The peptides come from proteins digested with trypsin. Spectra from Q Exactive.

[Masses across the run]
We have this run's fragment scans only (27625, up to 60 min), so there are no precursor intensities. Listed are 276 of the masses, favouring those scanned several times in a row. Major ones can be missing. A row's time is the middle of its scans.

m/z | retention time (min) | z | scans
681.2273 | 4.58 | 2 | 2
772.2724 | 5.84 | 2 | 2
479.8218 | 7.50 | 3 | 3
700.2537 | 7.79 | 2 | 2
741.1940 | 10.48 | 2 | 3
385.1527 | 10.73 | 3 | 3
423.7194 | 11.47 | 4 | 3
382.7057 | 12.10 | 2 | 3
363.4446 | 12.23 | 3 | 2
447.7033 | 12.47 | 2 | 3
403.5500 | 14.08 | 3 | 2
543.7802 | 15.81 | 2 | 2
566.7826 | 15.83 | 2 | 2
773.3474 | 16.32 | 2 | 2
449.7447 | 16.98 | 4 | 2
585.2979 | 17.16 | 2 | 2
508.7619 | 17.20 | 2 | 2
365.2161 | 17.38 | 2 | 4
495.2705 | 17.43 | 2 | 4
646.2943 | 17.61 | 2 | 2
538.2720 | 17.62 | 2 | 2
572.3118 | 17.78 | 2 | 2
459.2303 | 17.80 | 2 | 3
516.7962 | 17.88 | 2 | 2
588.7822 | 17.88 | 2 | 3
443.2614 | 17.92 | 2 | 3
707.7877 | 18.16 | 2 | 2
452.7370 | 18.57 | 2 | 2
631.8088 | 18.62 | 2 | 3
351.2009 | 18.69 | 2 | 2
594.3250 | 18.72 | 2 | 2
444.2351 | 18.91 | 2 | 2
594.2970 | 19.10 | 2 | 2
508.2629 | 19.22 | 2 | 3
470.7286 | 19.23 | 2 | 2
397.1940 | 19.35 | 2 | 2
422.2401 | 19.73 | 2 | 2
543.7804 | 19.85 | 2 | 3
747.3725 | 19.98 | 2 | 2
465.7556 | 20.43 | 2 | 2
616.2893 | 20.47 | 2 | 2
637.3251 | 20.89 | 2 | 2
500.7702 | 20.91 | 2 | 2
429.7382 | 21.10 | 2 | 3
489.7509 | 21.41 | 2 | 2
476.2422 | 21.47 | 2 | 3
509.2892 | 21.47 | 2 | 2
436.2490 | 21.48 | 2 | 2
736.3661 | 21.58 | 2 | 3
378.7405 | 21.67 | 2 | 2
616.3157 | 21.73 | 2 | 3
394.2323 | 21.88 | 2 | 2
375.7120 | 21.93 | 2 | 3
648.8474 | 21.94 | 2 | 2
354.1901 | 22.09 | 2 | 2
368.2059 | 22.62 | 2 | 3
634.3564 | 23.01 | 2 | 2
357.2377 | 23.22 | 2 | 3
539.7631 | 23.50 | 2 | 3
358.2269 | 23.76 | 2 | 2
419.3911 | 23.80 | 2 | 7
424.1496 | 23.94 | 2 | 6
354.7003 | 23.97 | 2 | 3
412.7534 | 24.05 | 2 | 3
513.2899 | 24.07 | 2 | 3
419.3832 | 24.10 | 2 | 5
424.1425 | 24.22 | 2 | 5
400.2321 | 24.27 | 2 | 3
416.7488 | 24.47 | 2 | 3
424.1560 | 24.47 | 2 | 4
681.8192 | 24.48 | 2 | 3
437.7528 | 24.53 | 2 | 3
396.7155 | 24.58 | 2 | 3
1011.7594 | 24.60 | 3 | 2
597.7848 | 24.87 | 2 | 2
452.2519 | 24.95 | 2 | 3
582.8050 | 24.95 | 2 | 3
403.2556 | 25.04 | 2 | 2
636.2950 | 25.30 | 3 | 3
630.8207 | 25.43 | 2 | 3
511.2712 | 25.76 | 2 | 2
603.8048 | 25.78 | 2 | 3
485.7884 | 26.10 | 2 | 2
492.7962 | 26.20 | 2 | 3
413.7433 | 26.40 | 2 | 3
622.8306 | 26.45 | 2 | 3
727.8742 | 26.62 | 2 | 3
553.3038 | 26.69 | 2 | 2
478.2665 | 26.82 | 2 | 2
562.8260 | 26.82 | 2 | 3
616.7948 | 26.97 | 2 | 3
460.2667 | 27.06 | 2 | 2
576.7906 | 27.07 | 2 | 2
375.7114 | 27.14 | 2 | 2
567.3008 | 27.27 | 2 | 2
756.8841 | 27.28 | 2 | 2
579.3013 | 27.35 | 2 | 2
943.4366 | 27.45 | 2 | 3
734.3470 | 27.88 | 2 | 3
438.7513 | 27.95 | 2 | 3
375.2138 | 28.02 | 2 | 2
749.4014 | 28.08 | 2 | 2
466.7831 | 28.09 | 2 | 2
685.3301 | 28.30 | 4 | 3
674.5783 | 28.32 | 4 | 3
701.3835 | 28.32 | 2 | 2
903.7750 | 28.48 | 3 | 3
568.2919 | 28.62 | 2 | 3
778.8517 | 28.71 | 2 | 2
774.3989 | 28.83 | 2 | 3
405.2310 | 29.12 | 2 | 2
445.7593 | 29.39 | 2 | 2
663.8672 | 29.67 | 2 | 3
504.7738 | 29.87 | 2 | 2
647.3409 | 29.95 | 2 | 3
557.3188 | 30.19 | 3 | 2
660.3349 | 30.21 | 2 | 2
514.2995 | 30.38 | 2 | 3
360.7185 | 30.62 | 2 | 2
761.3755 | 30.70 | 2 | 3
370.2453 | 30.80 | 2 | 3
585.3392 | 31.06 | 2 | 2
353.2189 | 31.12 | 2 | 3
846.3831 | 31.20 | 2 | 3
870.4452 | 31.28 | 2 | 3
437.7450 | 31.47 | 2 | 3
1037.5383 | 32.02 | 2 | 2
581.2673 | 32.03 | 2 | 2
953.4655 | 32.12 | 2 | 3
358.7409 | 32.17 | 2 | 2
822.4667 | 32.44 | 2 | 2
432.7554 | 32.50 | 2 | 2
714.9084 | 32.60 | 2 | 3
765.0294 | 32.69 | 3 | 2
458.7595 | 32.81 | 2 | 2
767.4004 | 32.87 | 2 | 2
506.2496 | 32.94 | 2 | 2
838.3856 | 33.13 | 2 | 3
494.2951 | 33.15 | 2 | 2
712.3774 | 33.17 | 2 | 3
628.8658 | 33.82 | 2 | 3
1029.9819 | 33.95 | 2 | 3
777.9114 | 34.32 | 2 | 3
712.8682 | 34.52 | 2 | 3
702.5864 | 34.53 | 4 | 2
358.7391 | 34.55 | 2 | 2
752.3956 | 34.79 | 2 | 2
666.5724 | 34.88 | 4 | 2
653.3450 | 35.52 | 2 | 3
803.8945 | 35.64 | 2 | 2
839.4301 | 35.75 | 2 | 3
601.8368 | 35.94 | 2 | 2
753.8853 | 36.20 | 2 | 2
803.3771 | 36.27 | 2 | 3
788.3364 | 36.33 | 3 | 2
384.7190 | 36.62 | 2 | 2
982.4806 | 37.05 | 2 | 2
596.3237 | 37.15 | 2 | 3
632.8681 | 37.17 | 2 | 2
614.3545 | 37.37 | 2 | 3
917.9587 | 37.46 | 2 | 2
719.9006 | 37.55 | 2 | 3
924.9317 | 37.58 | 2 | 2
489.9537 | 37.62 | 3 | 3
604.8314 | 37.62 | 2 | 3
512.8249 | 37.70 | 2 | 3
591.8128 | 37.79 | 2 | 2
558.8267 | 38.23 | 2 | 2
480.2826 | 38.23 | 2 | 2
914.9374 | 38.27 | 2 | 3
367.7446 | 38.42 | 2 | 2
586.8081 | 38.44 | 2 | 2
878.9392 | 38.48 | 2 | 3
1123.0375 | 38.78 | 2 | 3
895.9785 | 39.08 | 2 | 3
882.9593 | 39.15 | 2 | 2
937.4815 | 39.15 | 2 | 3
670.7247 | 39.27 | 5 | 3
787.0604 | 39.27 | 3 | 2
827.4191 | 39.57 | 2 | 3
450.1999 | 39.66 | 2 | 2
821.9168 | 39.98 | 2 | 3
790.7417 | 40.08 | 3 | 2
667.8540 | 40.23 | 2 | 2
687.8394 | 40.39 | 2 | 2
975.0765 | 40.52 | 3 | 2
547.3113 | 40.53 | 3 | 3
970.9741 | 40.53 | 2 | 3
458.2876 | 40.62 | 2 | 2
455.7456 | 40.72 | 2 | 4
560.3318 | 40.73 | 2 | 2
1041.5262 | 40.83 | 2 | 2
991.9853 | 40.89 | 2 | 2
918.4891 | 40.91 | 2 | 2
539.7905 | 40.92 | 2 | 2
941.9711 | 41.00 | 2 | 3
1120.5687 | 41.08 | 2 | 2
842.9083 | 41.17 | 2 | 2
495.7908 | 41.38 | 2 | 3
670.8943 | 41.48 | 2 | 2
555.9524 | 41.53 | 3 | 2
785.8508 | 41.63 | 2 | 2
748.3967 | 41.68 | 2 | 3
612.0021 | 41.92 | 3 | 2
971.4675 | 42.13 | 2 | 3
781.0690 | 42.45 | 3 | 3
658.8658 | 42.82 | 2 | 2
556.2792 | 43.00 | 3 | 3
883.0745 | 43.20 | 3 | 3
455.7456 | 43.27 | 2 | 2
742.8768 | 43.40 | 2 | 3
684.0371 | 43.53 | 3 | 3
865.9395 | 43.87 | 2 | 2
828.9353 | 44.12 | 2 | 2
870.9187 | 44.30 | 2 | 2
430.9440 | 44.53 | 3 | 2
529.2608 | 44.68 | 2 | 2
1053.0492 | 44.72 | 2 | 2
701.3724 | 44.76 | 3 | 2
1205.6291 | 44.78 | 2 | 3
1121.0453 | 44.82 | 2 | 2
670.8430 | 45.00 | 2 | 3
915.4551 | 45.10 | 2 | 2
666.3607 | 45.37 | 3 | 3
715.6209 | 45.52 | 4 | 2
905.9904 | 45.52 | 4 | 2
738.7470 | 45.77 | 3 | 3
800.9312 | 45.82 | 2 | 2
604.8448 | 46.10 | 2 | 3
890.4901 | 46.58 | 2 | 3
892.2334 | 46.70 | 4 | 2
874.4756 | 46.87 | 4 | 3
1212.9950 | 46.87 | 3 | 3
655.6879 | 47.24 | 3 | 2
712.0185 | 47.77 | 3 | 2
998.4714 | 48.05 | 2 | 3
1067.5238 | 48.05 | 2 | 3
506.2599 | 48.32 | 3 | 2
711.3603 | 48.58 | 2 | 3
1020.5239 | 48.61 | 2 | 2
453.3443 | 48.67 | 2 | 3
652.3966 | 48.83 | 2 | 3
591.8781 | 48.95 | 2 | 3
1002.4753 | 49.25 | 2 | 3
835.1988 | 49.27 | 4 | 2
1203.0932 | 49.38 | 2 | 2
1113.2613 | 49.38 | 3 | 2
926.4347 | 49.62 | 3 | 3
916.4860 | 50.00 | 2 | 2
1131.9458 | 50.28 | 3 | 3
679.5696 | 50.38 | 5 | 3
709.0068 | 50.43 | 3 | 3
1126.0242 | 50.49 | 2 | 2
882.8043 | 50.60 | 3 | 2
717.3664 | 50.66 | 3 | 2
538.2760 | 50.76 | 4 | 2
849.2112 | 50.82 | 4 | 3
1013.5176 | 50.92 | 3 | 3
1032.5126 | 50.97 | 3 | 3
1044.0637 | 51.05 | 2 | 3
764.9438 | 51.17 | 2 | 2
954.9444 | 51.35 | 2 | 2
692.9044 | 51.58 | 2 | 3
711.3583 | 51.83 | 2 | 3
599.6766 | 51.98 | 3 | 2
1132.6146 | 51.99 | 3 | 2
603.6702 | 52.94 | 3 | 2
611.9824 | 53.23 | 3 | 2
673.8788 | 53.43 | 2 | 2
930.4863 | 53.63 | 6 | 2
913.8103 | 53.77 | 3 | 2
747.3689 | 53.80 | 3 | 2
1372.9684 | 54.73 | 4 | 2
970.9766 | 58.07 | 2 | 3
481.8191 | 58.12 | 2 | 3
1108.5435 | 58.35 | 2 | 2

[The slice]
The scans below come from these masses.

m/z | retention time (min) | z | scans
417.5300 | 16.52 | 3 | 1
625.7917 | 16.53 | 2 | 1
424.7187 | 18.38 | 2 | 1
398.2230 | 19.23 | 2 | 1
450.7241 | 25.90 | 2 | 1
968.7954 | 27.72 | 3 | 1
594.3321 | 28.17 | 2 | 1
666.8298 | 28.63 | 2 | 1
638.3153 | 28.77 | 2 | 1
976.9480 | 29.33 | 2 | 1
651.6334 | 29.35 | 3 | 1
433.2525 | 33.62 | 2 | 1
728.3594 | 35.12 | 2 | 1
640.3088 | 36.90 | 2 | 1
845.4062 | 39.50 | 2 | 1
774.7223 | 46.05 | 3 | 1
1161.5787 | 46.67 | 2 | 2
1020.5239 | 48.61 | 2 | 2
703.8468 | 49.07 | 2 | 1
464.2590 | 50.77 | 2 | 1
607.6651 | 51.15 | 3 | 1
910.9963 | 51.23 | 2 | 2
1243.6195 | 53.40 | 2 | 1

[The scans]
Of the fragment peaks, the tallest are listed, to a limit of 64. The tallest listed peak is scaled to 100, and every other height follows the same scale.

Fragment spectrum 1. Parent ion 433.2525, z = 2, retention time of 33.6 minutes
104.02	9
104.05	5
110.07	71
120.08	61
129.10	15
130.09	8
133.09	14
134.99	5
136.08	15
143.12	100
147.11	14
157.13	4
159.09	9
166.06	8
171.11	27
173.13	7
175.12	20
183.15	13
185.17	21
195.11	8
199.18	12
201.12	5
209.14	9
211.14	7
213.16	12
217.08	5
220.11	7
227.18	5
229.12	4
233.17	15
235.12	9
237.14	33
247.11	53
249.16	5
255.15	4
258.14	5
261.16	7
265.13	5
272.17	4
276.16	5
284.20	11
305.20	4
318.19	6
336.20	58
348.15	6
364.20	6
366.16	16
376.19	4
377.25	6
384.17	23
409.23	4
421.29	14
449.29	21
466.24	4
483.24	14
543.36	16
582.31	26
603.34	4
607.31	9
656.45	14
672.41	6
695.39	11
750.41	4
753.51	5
Top candidate: GLIVVHPM - 98%
Peak identities: 247.11 y2, 384.17 y3, 483.24 y4, 582.31 y5, 695.39 y6, 171.11 b2, 284.20 b3, 366.16 y3-H2O, 143.12 a2, 336.20 internal-VVH, 449.29 internal-IVVH, 104.05 imm(M), 110.07 imm(H)

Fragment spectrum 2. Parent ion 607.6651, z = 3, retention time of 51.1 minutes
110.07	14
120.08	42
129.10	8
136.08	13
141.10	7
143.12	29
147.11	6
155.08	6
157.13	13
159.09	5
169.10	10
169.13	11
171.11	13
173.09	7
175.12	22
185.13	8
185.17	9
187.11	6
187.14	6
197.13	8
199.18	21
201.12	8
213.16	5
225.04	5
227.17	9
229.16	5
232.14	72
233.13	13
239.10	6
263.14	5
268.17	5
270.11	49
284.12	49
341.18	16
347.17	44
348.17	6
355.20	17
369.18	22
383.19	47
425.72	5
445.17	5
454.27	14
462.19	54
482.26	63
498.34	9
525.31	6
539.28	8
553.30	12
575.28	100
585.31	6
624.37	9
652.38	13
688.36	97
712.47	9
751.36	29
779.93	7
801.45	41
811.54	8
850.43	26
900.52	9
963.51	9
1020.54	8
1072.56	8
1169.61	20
Top candidate: GLPADVVPGDVLLLDDGR - 99%
Peak identities: 175.12 y1, 232.14 y2, 347.17 y3, 462.19 y4, 575.28 y5, 688.36 y6, 801.45 y7, 900.52 y8, 1072.56 y10, 1169.61 y11, 585.31 y11(2+), 171.11 b2, 268.17 b3, 553.30 b6, 1020.54 b11, 445.17 y4-NH3, 143.12 a2, 525.31 a6, 141.10 internal-PA-CO, 155.08 internal-PG, 169.10 internal-PA, 169.13 internal-VP-CO, 185.17 internal-VL-CO, 197.13 internal-VP, 199.18 internal-LL-CO, 213.16 internal-VL, 227.17 internal-LL, 270.11 internal-PGD, 284.12 internal-PAD, 369.18 internal-VPGD, 383.19 internal-PADV, 482.26 internal-PADVV

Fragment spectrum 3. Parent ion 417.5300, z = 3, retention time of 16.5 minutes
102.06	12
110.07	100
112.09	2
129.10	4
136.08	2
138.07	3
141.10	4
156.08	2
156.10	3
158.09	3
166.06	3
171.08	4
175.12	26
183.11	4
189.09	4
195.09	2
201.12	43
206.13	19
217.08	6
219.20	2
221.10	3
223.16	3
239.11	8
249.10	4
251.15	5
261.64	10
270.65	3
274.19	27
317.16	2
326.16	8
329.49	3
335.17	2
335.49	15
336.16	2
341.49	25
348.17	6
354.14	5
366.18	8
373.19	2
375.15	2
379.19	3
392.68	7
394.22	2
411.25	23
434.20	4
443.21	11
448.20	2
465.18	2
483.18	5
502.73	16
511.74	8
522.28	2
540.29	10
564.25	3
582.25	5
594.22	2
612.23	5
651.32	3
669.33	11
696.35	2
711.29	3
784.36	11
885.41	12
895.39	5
Top candidate: DLHTDEEHVR - 99%
Peak identities: 175.12 y1, 274.19 y2, 411.25 y3, 206.13 y3(2+), 540.29 y4, 270.65 y4(2+), 669.33 y5, 335.17 y5(2+), 784.36 y6, 392.68 y6(2+), 885.41 y7, 443.21 y7(2+), 511.74 y8(2+), 341.49 y8(3+), 379.19 y9(3+), 366.18 b3, 582.25 b5, 711.29 b6, 158.09 y1-NH3, 394.22 y3-NH3, 522.28 y4-H2O, 261.64 y4-H2O(2+), 651.32 y5-H2O, 326.16 y5-H2O(2+), 434.20 y7-H2O(2+), 502.73 y8-H2O(2+), 348.17 b3-H2O, 201.12 a2, 189.09 internal-TD-CO, 217.08 internal-TD, 221.10 internal-HT-H2O, 223.16 internal-LH-CO, 239.11 internal-HT, 251.15 internal-LH, 354.14 internal-HTD, 483.18 internal-HTDE, 102.06 imm(E), 110.07 imm(H), 112.09 imm(R-NH3)

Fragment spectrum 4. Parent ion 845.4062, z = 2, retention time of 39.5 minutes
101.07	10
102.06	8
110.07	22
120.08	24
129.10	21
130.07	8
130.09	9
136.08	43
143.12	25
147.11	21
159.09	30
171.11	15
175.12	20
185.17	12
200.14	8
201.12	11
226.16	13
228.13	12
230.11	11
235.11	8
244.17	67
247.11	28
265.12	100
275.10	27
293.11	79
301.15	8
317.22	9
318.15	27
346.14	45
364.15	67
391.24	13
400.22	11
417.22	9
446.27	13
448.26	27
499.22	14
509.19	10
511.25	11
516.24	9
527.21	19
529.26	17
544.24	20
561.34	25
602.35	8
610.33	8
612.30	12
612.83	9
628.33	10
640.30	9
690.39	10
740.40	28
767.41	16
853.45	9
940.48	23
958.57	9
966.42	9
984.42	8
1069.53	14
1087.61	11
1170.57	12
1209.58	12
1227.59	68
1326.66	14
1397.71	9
Top candidate: EYAVGTESYELGFPK - 99%
Peak identities: 147.11 y1, 244.17 y2, 391.24 y3, 448.26 y4, 561.34 y5, 690.39 y6, 853.45 y7, 940.48 y8, 1069.53 y9, 1170.57 y10, 1227.59 y11, 1326.66 y12, 1397.71 y13, 293.11 b2, 364.15 b3, 129.10 y1-H2O, 130.09 y1-NH3, 226.16 y2-H2O, 1209.58 y11-H2O, 275.10 b2-H2O, 346.14 b3-H2O, 102.06 a1, 265.12 a2, 143.12 internal-AV-CO, 171.11 internal-AV, 228.13 internal-AVG, 235.11 internal-YA, 120.08 imm(F), 136.08 imm(Y)

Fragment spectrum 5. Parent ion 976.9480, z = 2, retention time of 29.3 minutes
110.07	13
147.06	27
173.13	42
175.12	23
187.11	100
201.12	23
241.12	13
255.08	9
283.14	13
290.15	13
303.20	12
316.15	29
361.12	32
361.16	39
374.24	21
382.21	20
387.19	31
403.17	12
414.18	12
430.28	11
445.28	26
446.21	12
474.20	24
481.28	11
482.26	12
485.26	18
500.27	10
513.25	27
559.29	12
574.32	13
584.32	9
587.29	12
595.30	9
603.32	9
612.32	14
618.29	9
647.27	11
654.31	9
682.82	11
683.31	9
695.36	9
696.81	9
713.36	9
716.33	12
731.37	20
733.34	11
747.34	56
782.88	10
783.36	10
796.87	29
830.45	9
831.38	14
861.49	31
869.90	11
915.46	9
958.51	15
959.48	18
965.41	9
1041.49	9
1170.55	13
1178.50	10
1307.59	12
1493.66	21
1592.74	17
Top candidate: TVDALQFHEEHGEVC[Propionamide]PA - 99%
Peak identities: 187.11 y2, 361.16 y3, 1178.50 y10, 201.12 b2, 316.15 b3, 387.19 b4, 500.27 b5, 1041.49 b9, 1170.55 b10, 1307.59 b11, 654.31 b11(2+), 682.82 b12(2+), 1493.66 b13, 747.34 b13(2+), 1592.74 b14, 796.87 b14(2+), 482.26 b5-H2O, 173.13 a2, 403.17 internal-EVC[Propionamide], 414.18 internal-FHE, 110.07 imm(H)

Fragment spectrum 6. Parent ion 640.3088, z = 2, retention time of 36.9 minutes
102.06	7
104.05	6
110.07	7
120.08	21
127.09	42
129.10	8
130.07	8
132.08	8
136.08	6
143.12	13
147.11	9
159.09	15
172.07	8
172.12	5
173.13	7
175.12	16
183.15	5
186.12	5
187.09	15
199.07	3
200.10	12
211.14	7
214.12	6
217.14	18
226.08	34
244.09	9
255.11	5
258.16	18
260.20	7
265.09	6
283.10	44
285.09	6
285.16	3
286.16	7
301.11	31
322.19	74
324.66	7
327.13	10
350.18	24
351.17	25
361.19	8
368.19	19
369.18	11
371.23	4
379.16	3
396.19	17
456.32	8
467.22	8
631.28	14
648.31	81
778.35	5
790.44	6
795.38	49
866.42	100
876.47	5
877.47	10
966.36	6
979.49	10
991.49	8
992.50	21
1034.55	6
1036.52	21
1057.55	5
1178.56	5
Top candidate: ENGIAFPNDFR - 99%
Peak identities: 175.12 y1, 322.19 y2, 648.31 y5, 324.66 y5(2+), 795.38 y6, 866.42 y7, 979.49 y8, 1036.52 y9, 244.09 b2, 301.11 b3, 631.28 y5-NH3, 778.35 y6-NH3, 226.08 b2-H2O, 283.10 b3-H2O, 396.19 b4-H2O, 467.22 b5-H2O, 102.06 a1, 172.07 internal-NG, 285.16 internal-NGI, 327.13 internal-PND, 120.08 imm(F)

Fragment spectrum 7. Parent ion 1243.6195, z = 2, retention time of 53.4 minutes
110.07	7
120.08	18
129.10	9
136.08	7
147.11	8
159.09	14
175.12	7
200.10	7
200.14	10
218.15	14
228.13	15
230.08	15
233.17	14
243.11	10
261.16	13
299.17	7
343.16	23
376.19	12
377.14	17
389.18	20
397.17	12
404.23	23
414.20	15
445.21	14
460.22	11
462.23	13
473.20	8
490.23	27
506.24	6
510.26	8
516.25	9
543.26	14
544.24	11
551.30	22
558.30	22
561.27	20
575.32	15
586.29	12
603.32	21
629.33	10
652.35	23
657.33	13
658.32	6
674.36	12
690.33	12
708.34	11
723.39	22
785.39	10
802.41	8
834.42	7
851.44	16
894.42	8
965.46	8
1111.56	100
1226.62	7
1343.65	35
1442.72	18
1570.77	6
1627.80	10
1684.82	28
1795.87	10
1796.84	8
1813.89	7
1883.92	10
Top candidate: LFDNLAQGGQVTMPYQATFWAK - 99%
Peak identities: 147.11 y1, 218.15 y2, 404.23 y3, 551.30 y4, 652.35 y5, 723.39 y6, 851.44 y7, 1111.56 y9, 1343.65 y11, 1442.72 y12, 1570.77 y13, 1627.80 y14, 1684.82 y15, 1883.92 y17, 261.16 b2, 376.19 b3, 490.23 b4, 603.32 b5, 674.36 b6, 802.41 b7, 129.10 y1-H2O, 200.14 y2-H2O, 834.42 y7-NH3, 1795.87 y16-NH3, 473.20 b4-NH3, 586.29 b5-NH3, 657.33 b6-NH3, 785.39 b7-NH3, 1226.62 b12-H2O, 233.17 a2, 462.23 a4, 575.32 a5, 200.10 internal-AQ, 228.13 internal-NL, 230.08 internal-DN, 243.11 internal-QGG, 299.17 internal-NLA, 343.16 internal-DNL, 377.14 internal-FDN, 389.18 internal-PYQ, 414.20 internal-DNLA, 460.22 internal-PYQA, 506.24 internal-ATFW, 561.27 internal-PYQAT, 708.34 internal-PYQATF, 120.08 imm(F), 136.08 imm(Y), 159.09 imm(W)

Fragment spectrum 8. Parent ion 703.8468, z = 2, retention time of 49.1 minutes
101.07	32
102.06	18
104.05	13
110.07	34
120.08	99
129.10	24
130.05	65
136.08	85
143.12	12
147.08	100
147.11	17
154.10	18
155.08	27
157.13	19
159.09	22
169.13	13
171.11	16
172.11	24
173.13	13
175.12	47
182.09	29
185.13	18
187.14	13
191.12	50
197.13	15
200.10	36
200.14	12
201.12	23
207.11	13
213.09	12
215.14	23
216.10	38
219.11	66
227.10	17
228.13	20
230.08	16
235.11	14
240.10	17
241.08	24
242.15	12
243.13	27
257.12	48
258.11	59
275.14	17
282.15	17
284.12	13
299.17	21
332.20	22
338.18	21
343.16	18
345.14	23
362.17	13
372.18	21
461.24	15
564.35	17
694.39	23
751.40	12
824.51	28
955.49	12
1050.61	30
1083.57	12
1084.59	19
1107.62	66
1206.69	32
Top candidate: AFLEELDNLSQQ - 99%
Peak identities: 147.08 y1, 275.14 y2, 362.17 y3, 219.11 b2, 332.20 b3, 461.24 b4, 130.05 y1-NH3, 257.12 y2-H2O, 258.11 y2-NH3, 345.14 y3-NH3, 191.12 a2, 343.16 internal-LDN, 372.18 internal-LEE, 101.07 imm(Q), 102.06 imm(E), 120.08 imm(F)

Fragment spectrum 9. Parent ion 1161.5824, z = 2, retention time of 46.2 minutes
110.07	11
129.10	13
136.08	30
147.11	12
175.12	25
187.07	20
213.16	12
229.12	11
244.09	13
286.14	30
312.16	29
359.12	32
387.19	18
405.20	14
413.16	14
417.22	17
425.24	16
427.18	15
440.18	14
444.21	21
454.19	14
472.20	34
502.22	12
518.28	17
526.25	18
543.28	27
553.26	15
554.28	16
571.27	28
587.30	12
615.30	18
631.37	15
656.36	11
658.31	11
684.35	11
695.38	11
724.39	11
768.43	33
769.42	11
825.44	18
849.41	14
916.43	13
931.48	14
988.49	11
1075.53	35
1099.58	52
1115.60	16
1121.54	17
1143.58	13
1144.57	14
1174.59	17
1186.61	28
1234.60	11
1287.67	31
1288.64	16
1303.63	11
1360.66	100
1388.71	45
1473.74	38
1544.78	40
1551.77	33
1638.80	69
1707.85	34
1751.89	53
Top candidate: GEGDLVLSYTTSPAYHLIEEK - 99%
Peak identities: 147.11 y1, 405.20 y3, 518.28 y4, 631.37 y5, 768.43 y6, 931.48 y7, 1099.58 y9, 1186.61 y10, 1287.67 y11, 1388.71 y12, 1551.77 y13, 1638.80 y14, 1751.89 y15, 187.07 b2, 244.09 b3, 359.12 b4, 472.20 b5, 571.27 b6, 684.35 b7, 129.10 y1-H2O, 387.19 y3-H2O, 454.19 b5-H2O, 553.26 b6-H2O, 916.43 b9-H2O, 444.21 a5, 543.28 a6, 213.16 internal-LV, 229.12 internal-DL, 286.14 internal-GDL, 110.07 imm(H), 136.08 imm(Y)

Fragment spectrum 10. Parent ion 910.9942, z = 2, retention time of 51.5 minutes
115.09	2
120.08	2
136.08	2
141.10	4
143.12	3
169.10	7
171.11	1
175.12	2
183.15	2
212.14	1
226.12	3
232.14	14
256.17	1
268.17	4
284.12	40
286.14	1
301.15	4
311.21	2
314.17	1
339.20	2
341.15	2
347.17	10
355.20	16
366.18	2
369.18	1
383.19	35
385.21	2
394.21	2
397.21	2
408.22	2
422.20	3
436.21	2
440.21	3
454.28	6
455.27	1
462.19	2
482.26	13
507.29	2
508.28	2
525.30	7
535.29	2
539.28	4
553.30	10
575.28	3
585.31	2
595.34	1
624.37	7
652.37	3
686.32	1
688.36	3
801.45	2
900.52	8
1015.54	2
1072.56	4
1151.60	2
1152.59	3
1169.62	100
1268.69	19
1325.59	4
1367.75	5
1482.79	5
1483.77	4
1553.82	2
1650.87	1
Same neutral mass as scan 2, at another charge and at about the same time. The peaks in common include that scan's y4, y5, y6, y7, y8, y10, y11 and y11(2+).
Top candidate: GLPADVVPGDVLLLDDGR - 99%
Peak identities: 175.12 y1, 232.14 y2, 347.17 y3, 462.19 y4, 575.28 y5, 688.36 y6, 801.45 y7, 900.52 y8, 1015.54 y9, 508.28 y9(2+), 1072.56 y10, 1169.62 y11, 585.31 y11(2+), 1268.69 y12, 1367.75 y13, 1482.79 y14, 1553.82 y15, 1650.87 y16, 171.11 b2, 268.17 b3, 339.20 b4, 553.30 b6, 652.37 b7, 1151.60 y11-H2O, 1152.59 y11-NH3, 535.29 b6-H2O, 143.12 a2, 311.21 a4, 525.30 a6, 624.37 a7, 141.10 internal-PA-CO, 169.10 internal-PA, 284.12 internal-PAD, 286.14 internal-ADV, 314.17 internal-DVV, 369.18 internal-VPGD, 383.19 internal-PADV, 385.21 internal-ADVV, 397.21 internal-LPAD, 482.26 internal-PADVV, 595.34 internal-PGDVLL

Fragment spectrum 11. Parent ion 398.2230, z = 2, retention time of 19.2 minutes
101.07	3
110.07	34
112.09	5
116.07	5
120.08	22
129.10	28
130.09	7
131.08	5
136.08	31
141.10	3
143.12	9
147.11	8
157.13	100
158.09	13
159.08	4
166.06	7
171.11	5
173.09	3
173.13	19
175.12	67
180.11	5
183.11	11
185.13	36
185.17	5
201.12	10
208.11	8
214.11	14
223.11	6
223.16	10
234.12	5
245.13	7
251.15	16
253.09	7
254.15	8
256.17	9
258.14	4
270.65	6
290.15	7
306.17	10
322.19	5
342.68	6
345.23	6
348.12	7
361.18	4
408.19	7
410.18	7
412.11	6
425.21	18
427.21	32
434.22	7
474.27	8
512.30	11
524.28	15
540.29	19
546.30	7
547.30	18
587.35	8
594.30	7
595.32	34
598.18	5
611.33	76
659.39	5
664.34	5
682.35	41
Top candidate: LSAVYSR - 95%
Peak identities: 175.12 y1, 425.21 y3, 524.28 y4, 595.32 y5, 682.35 y6, 201.12 b2, 158.09 y1-NH3, 245.13 y2-NH3, 408.19 y3-NH3, 664.34 y6-H2O, 183.11 b2-H2O, 254.15 b3-H2O, 173.13 a2, 258.14 internal-SAV, 112.09 imm(R-NH3), 136.08 imm(Y)

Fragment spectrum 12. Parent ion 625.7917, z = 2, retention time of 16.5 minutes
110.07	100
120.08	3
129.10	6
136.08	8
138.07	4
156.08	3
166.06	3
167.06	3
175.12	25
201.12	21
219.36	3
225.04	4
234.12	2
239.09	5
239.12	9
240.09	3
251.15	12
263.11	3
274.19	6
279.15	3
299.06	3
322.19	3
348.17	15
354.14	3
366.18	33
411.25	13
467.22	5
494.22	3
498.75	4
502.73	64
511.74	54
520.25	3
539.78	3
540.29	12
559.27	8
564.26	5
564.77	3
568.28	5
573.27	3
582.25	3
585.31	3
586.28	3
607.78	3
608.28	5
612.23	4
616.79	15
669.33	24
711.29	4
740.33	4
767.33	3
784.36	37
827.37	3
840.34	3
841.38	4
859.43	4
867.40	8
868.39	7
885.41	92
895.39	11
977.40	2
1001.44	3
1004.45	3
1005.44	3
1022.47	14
The same neutral mass as scan 3, at another charge and at about the same time. Recurring here: scan 3's y1, y2, y3, y4, y5, y6, y7 and y8(2+).
Top candidate: DLHTDEEHVR - 99%
Peak identities: 175.12 y1, 274.19 y2, 411.25 y3, 540.29 y4, 669.33 y5, 784.36 y6, 885.41 y7, 1022.47 y8, 511.74 y8(2+), 568.28 y9(2+), 366.18 b3, 467.22 b4, 582.25 b5, 711.29 b6, 840.34 b7, 977.40 b8, 767.33 y6-NH3, 867.40 y7-H2O, 868.39 y7-NH3, 1004.45 y8-H2O, 1005.44 y8-NH3, 502.73 y8-H2O(2+), 559.27 y9-H2O(2+), 348.17 b3-H2O, 201.12 a2, 616.79 p-H2O(2+), 251.15 internal-LH, 354.14 internal-HTD, 110.07 imm(H)

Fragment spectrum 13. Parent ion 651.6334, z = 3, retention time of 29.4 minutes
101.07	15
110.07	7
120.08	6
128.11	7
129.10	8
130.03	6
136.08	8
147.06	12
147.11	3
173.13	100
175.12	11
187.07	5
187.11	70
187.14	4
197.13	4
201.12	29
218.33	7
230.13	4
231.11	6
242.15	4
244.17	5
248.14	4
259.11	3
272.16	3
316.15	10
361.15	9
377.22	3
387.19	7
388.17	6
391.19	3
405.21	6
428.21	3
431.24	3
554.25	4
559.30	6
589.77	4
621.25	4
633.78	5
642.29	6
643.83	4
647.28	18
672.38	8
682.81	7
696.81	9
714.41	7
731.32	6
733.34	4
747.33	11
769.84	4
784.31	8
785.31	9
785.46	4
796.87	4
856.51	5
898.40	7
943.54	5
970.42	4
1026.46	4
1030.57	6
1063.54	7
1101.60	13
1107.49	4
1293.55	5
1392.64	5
The same neutral mass as scan 5, in a different charge state and at about the same time. The peaks in common include that scan's b2, b3, b4, b12(2+), b13(2+), b14(2+), y2 and y3.
Top candidate: TVDALQFHEEHGEVC[Propionamide]PA - 90%
Peak identities: 187.11 y2, 361.15 y3, 201.12 b2, 316.15 b3, 387.19 b4, 682.81 b12(2+), 747.33 b13(2+), 796.87 b14(2+), 173.13 a2, 187.07 internal-DA, 242.15 internal-LQ, 428.21 internal-DALQ, 101.07 imm(Q), 110.07 imm(H), 120.08 imm(F)

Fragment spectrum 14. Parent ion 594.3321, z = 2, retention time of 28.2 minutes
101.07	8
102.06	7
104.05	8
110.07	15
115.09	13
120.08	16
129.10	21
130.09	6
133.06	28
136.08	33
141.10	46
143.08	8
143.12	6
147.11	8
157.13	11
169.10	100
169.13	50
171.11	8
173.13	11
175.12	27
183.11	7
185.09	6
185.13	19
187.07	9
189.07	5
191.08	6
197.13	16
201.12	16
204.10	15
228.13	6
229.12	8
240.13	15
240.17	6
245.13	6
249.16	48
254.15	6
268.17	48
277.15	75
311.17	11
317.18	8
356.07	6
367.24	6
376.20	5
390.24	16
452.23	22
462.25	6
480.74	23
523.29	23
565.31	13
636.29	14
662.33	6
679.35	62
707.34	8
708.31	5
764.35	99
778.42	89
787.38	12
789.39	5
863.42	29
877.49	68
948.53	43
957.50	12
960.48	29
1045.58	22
Top candidate: AAPAVVNIYNR - 99%
Peak identities: 175.12 y1, 452.23 y3, 565.31 y4, 679.35 y5, 778.42 y6, 877.49 y7, 948.53 y8, 1045.58 y9, 523.29 y9(2+), 143.08 b2, 240.13 b3, 311.17 b4, 662.33 y5-NH3, 115.09 a2, 268.17 internal-PAV, 136.08 imm(Y)

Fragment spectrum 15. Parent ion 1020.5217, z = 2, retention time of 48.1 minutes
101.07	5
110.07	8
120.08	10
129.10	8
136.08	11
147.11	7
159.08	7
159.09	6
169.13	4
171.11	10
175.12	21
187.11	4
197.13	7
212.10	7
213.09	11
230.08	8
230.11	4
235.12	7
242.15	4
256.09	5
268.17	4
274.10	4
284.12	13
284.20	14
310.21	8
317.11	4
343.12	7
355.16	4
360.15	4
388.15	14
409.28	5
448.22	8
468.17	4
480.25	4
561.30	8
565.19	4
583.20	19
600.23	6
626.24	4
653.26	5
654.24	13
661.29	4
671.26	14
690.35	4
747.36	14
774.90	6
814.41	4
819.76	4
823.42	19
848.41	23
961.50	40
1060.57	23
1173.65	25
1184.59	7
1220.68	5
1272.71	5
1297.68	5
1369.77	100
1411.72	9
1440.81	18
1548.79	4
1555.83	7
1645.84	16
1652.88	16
Top candidate: ASDNPDAPVLVLTGELGTDR - 99%
Peak identities: 175.12 y1, 448.22 y4, 561.30 y5, 690.35 y6, 747.36 y7, 848.41 y8, 961.50 y9, 1060.57 y10, 1173.65 y11, 1272.71 y12, 1369.77 y13, 1440.81 y14, 1555.83 y15, 1652.88 y16, 159.08 b2, 274.10 b3, 388.15 b4, 600.23 b6, 671.26 b7, 256.09 b3-H2O, 468.17 b5-NH3, 583.20 b6-NH3, 653.26 b7-H2O, 654.24 b7-NH3, 360.15 a4, 169.13 internal-PV-CO, 171.11 internal-LG, 197.13 internal-PV, 212.10 internal-NP, 213.09 internal-PD, 230.08 internal-DN, 268.17 internal-APV, 284.12 internal-PDA, 310.21 internal-PVL, 317.11 internal-SDN, 409.28 internal-PVLV, 480.25 internal-PDAPV

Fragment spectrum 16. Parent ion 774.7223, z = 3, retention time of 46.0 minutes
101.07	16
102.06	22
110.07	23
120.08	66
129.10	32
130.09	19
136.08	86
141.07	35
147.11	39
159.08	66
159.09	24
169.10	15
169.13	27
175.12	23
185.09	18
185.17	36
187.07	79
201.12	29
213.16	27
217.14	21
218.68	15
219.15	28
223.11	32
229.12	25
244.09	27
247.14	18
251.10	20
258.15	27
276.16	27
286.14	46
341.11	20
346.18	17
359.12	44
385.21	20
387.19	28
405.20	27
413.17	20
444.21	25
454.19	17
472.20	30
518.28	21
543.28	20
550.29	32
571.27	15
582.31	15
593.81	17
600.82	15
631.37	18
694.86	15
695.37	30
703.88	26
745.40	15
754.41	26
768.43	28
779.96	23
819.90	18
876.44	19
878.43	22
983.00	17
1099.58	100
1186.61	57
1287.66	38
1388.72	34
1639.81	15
The same neutral mass as scan 9, at another charge and at about the same time. Shared peaks include that scan's y3, y4, y5, y6, y9, y10, y11 and y12.
Top candidate: GEGDLVLSYTTSPAYHLIEEK - 99%
Peak identities: 147.11 y1, 276.16 y2, 405.20 y3, 518.28 y4, 631.37 y5, 768.43 y6, 1099.58 y9, 550.29 y9(2+), 1186.61 y10, 593.81 y10(2+), 1287.66 y11, 1388.72 y12, 694.86 y12(2+), 819.90 y14(2+), 876.44 y15(2+), 187.07 b2, 244.09 b3, 359.12 b4, 472.20 b5, 571.27 b6, 129.10 y1-H2O, 130.09 y1-NH3, 258.15 y2-H2O, 387.19 y3-H2O, 341.11 b4-H2O, 454.19 b5-H2O, 159.08 a2, 444.21 a5, 543.28 a6, 169.10 internal-PA, 185.09 internal-SP, 185.17 internal-LV-CO, 201.12 internal-LS, 213.16 internal-LV, 223.11 internal-SY-CO, 229.12 internal-DL, 251.10 internal-SY, 286.14 internal-GDL, 385.21 internal-GDLV, 582.31 internal-PAYHL, 102.06 imm(E), 110.07 imm(H), 136.08 imm(Y)

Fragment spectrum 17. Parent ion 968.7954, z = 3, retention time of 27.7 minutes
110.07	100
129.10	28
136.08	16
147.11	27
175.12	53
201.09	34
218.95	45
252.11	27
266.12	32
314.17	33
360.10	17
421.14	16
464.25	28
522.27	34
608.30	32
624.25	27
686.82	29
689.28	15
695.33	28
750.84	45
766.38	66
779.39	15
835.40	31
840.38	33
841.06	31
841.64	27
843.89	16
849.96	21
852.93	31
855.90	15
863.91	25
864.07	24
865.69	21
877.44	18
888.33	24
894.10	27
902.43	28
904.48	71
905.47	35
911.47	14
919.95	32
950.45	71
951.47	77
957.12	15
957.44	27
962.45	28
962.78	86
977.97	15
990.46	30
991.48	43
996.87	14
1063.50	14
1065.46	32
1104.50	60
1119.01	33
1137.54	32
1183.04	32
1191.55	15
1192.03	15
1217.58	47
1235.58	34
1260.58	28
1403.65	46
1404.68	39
Top candidate: EALAHQQGDDLGHQWLNSHSAGSGPYK via the M+1 peak - 99%
Peak identities: 147.11 y1, 464.25 y4, 608.30 y6, 766.38 y8, 990.46 y10, 1104.50 y11, 1217.58 y12, 1403.65 y13, 919.95 y17(2+), 1063.50 y20(2+), 1191.55 y22(2+), 201.09 b2, 314.17 b3, 522.27 b5, 835.40 b8, 950.45 b9, 1065.46 b10, 1235.58 b12, 686.82 b13(2+), 750.84 b14(2+), 843.89 b15(2+), 957.44 b17(2+), 129.10 y1-H2O, 1119.01 y21-NH3(2+), 1183.04 y22-NH3(2+), 962.45 p-H2O(3+), 962.78 p-NH3(3+), 266.12 internal-HQ, 110.07 imm(H), 136.08 imm(Y)

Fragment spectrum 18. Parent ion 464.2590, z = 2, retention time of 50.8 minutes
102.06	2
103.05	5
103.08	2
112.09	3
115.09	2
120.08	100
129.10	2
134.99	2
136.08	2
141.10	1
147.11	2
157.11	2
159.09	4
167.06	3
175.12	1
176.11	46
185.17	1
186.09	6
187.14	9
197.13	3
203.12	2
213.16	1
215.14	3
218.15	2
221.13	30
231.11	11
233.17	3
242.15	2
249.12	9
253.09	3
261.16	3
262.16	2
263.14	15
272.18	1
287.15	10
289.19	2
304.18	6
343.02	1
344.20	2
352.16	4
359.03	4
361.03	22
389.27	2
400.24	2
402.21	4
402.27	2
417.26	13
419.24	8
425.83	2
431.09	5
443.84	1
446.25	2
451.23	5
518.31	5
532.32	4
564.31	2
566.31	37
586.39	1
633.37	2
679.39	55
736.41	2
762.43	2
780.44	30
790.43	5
Top candidate: FTLFRPF - 99%
Peak identities: 263.14 y2, 419.24 y3, 566.31 y4, 679.39 y5, 780.44 y6, 249.12 b2, 762.43 b6, 402.21 y3-NH3, 231.11 b2-H2O, 344.20 b3-H2O, 221.13 a2, 187.14 internal-TL-CO, 197.13 internal-TL-H2O, 215.14 internal-TL, 233.17 internal-LF-CO, 261.16 internal-LF, 304.18 internal-FR, 417.26 internal-LFR, 518.31 internal-TLFR, 112.09 imm(R-NH3), 120.08 imm(F)

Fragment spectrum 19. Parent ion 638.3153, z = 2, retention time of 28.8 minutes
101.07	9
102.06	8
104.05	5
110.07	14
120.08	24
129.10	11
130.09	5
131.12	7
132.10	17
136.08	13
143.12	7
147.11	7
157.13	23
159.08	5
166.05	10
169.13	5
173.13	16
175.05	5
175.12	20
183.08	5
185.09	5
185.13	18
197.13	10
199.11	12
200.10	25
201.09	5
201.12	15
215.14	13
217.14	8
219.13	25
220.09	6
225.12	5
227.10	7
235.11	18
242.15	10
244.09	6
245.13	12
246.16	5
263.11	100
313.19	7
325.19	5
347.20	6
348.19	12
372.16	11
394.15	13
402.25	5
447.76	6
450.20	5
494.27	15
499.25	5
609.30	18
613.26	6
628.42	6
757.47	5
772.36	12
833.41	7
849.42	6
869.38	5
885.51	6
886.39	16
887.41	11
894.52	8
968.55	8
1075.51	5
Top candidate: VTPEMTLEEAR - 60%
Peak identities: 175.12 y1, 246.16 y2, 849.42 y7, 1075.51 y9, 201.12 b2, 173.13 a2, 102.06 imm(E), 104.05 imm(M)
Another precursor seems to contribute: ELM[Oxidation]NYDFTAR, 2+, precursor 638.29. Ions: 347.20 y3, 494.27 y4, 609.30 y5, 772.36 y6

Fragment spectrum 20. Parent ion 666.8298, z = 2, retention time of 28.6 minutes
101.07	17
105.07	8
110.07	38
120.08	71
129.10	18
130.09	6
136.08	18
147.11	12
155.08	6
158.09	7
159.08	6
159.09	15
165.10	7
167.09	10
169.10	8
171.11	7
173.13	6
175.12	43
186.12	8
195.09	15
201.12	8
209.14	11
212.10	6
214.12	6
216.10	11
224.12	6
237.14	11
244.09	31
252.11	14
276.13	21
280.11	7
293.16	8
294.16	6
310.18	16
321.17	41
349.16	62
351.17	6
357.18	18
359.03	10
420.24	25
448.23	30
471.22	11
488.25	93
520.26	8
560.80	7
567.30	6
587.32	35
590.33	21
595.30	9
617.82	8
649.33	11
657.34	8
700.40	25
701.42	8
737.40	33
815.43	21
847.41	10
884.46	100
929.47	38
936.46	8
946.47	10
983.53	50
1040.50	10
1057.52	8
Top candidate: AGFQNDIVPSER - 99%
Peak identities: 175.12 y1, 488.25 y4, 587.32 y5, 700.40 y6, 815.43 y7, 929.47 y8, 1057.52 y9, 276.13 b3, 158.09 y1-NH3, 471.22 y4-NH3, 1040.50 y9-NH3, 101.07 a2, 120.08 imm(F)

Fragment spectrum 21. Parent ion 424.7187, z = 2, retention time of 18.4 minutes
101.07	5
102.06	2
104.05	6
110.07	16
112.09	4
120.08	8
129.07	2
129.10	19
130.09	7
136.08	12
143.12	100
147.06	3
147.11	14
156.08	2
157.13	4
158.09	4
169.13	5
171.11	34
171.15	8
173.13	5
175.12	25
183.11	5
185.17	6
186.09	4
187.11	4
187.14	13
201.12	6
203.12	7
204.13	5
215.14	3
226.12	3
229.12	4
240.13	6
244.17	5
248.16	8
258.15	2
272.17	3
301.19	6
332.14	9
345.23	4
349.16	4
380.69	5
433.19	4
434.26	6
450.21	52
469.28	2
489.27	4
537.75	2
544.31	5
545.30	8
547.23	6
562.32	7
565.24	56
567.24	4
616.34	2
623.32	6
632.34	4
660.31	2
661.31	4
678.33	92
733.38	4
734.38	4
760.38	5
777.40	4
Top candidate: AVLDTC[Propionamide]R - 99%
Peak identities: 175.12 y1, 349.16 y2, 450.21 y3, 565.24 y4, 678.33 y5, 777.40 y6, 171.11 b2, 158.09 y1-NH3, 332.14 y2-NH3, 433.19 y3-NH3, 547.23 y4-H2O, 660.31 y5-H2O, 380.69 y6-NH3(2+), 143.12 a2, 201.12 internal-LD-CO, 229.12 internal-LD, 112.09 imm(R-NH3)

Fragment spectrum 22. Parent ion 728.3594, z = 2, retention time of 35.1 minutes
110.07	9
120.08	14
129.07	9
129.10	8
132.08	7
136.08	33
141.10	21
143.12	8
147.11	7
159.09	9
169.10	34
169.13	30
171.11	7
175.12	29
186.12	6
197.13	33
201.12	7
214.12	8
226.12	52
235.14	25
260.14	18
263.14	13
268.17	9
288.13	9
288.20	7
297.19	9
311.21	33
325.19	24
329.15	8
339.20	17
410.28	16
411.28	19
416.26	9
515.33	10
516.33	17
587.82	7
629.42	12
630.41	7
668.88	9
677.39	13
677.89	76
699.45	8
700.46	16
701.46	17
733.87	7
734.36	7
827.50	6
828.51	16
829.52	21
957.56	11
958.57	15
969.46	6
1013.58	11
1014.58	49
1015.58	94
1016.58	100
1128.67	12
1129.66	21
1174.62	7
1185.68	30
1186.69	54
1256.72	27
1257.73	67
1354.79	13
Top candidate: YVEVGATYYFNK via the M+2 peak - 25%
Peak identities: 147.11 y1, 734.36 y5, 263.14 b2, 129.10 y1-H2O, 235.14 a2, 120.08 imm(F), 136.08 imm(Y)

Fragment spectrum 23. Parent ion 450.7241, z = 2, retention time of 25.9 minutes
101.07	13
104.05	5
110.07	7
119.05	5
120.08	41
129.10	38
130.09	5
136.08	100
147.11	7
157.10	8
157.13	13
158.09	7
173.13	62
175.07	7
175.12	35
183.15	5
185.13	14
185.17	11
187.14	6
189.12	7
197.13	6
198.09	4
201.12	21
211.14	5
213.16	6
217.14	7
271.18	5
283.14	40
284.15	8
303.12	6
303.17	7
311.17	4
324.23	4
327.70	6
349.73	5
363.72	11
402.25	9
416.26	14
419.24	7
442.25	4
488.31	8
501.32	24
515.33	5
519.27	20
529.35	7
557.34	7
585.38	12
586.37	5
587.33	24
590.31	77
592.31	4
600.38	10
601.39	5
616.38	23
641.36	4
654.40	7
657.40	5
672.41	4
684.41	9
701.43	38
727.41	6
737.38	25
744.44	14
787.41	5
Top candidate: YFAGC[Propionamide]LR - 95%
Peak identities: 175.12 y1, 519.27 y4, 590.31 y5, 737.38 y6, 158.09 y1-NH3, 271.18 y2-NH3, 283.14 a2, 120.08 imm(F), 136.08 imm(Y)
Another precursor seems to contribute: GVQSILQR, 2+, precursor 450.77. Ions: 157.10 b2, 303.17 y2, 416.26 y3, 529.35 y4, 616.38 y5, 744.44 y6

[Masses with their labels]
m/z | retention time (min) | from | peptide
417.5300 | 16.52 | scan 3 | DLHTDEEHVR
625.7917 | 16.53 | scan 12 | DLHTDEEHVR
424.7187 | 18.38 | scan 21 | AVLDTC[Propionamide]R
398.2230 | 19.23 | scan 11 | LSAVYSR
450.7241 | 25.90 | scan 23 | YFAGC[Propionamide]LR
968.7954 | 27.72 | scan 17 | EALAHQQGDDLGHQWLNSHSAGSGPYK via the M+1 peak
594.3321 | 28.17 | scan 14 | AAPAVVNIYNR
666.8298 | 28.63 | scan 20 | AGFQNDIVPSER
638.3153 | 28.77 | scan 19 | VTPEMTLEEAR (uncertain)
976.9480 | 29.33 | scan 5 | TVDALQFHEEHGEVC[Propionamide]PA
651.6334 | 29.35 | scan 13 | TVDALQFHEEHGEVC[Propionamide]PA
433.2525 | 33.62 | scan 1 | GLIVVHPM
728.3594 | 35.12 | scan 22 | YVEVGATYYFNK via the M+2 peak (only a guess)
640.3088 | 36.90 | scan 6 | ENGIAFPNDFR
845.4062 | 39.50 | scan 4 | EYAVGTESYELGFPK
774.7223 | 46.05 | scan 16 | GEGDLVLSYTTSPAYHLIEEK
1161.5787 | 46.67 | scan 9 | GEGDLVLSYTTSPAYHLIEEK
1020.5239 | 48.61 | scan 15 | ASDNPDAPVLVLTGELGTDR
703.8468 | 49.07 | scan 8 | AFLEELDNLSQQ
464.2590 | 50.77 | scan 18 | FTLFRPF
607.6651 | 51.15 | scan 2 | GLPADVVPGDVLLLDDGR
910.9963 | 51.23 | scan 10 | GLPADVVPGDVLLLDDGR
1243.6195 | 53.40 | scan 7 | LFDNLAQGGQVTMPYQATFWAK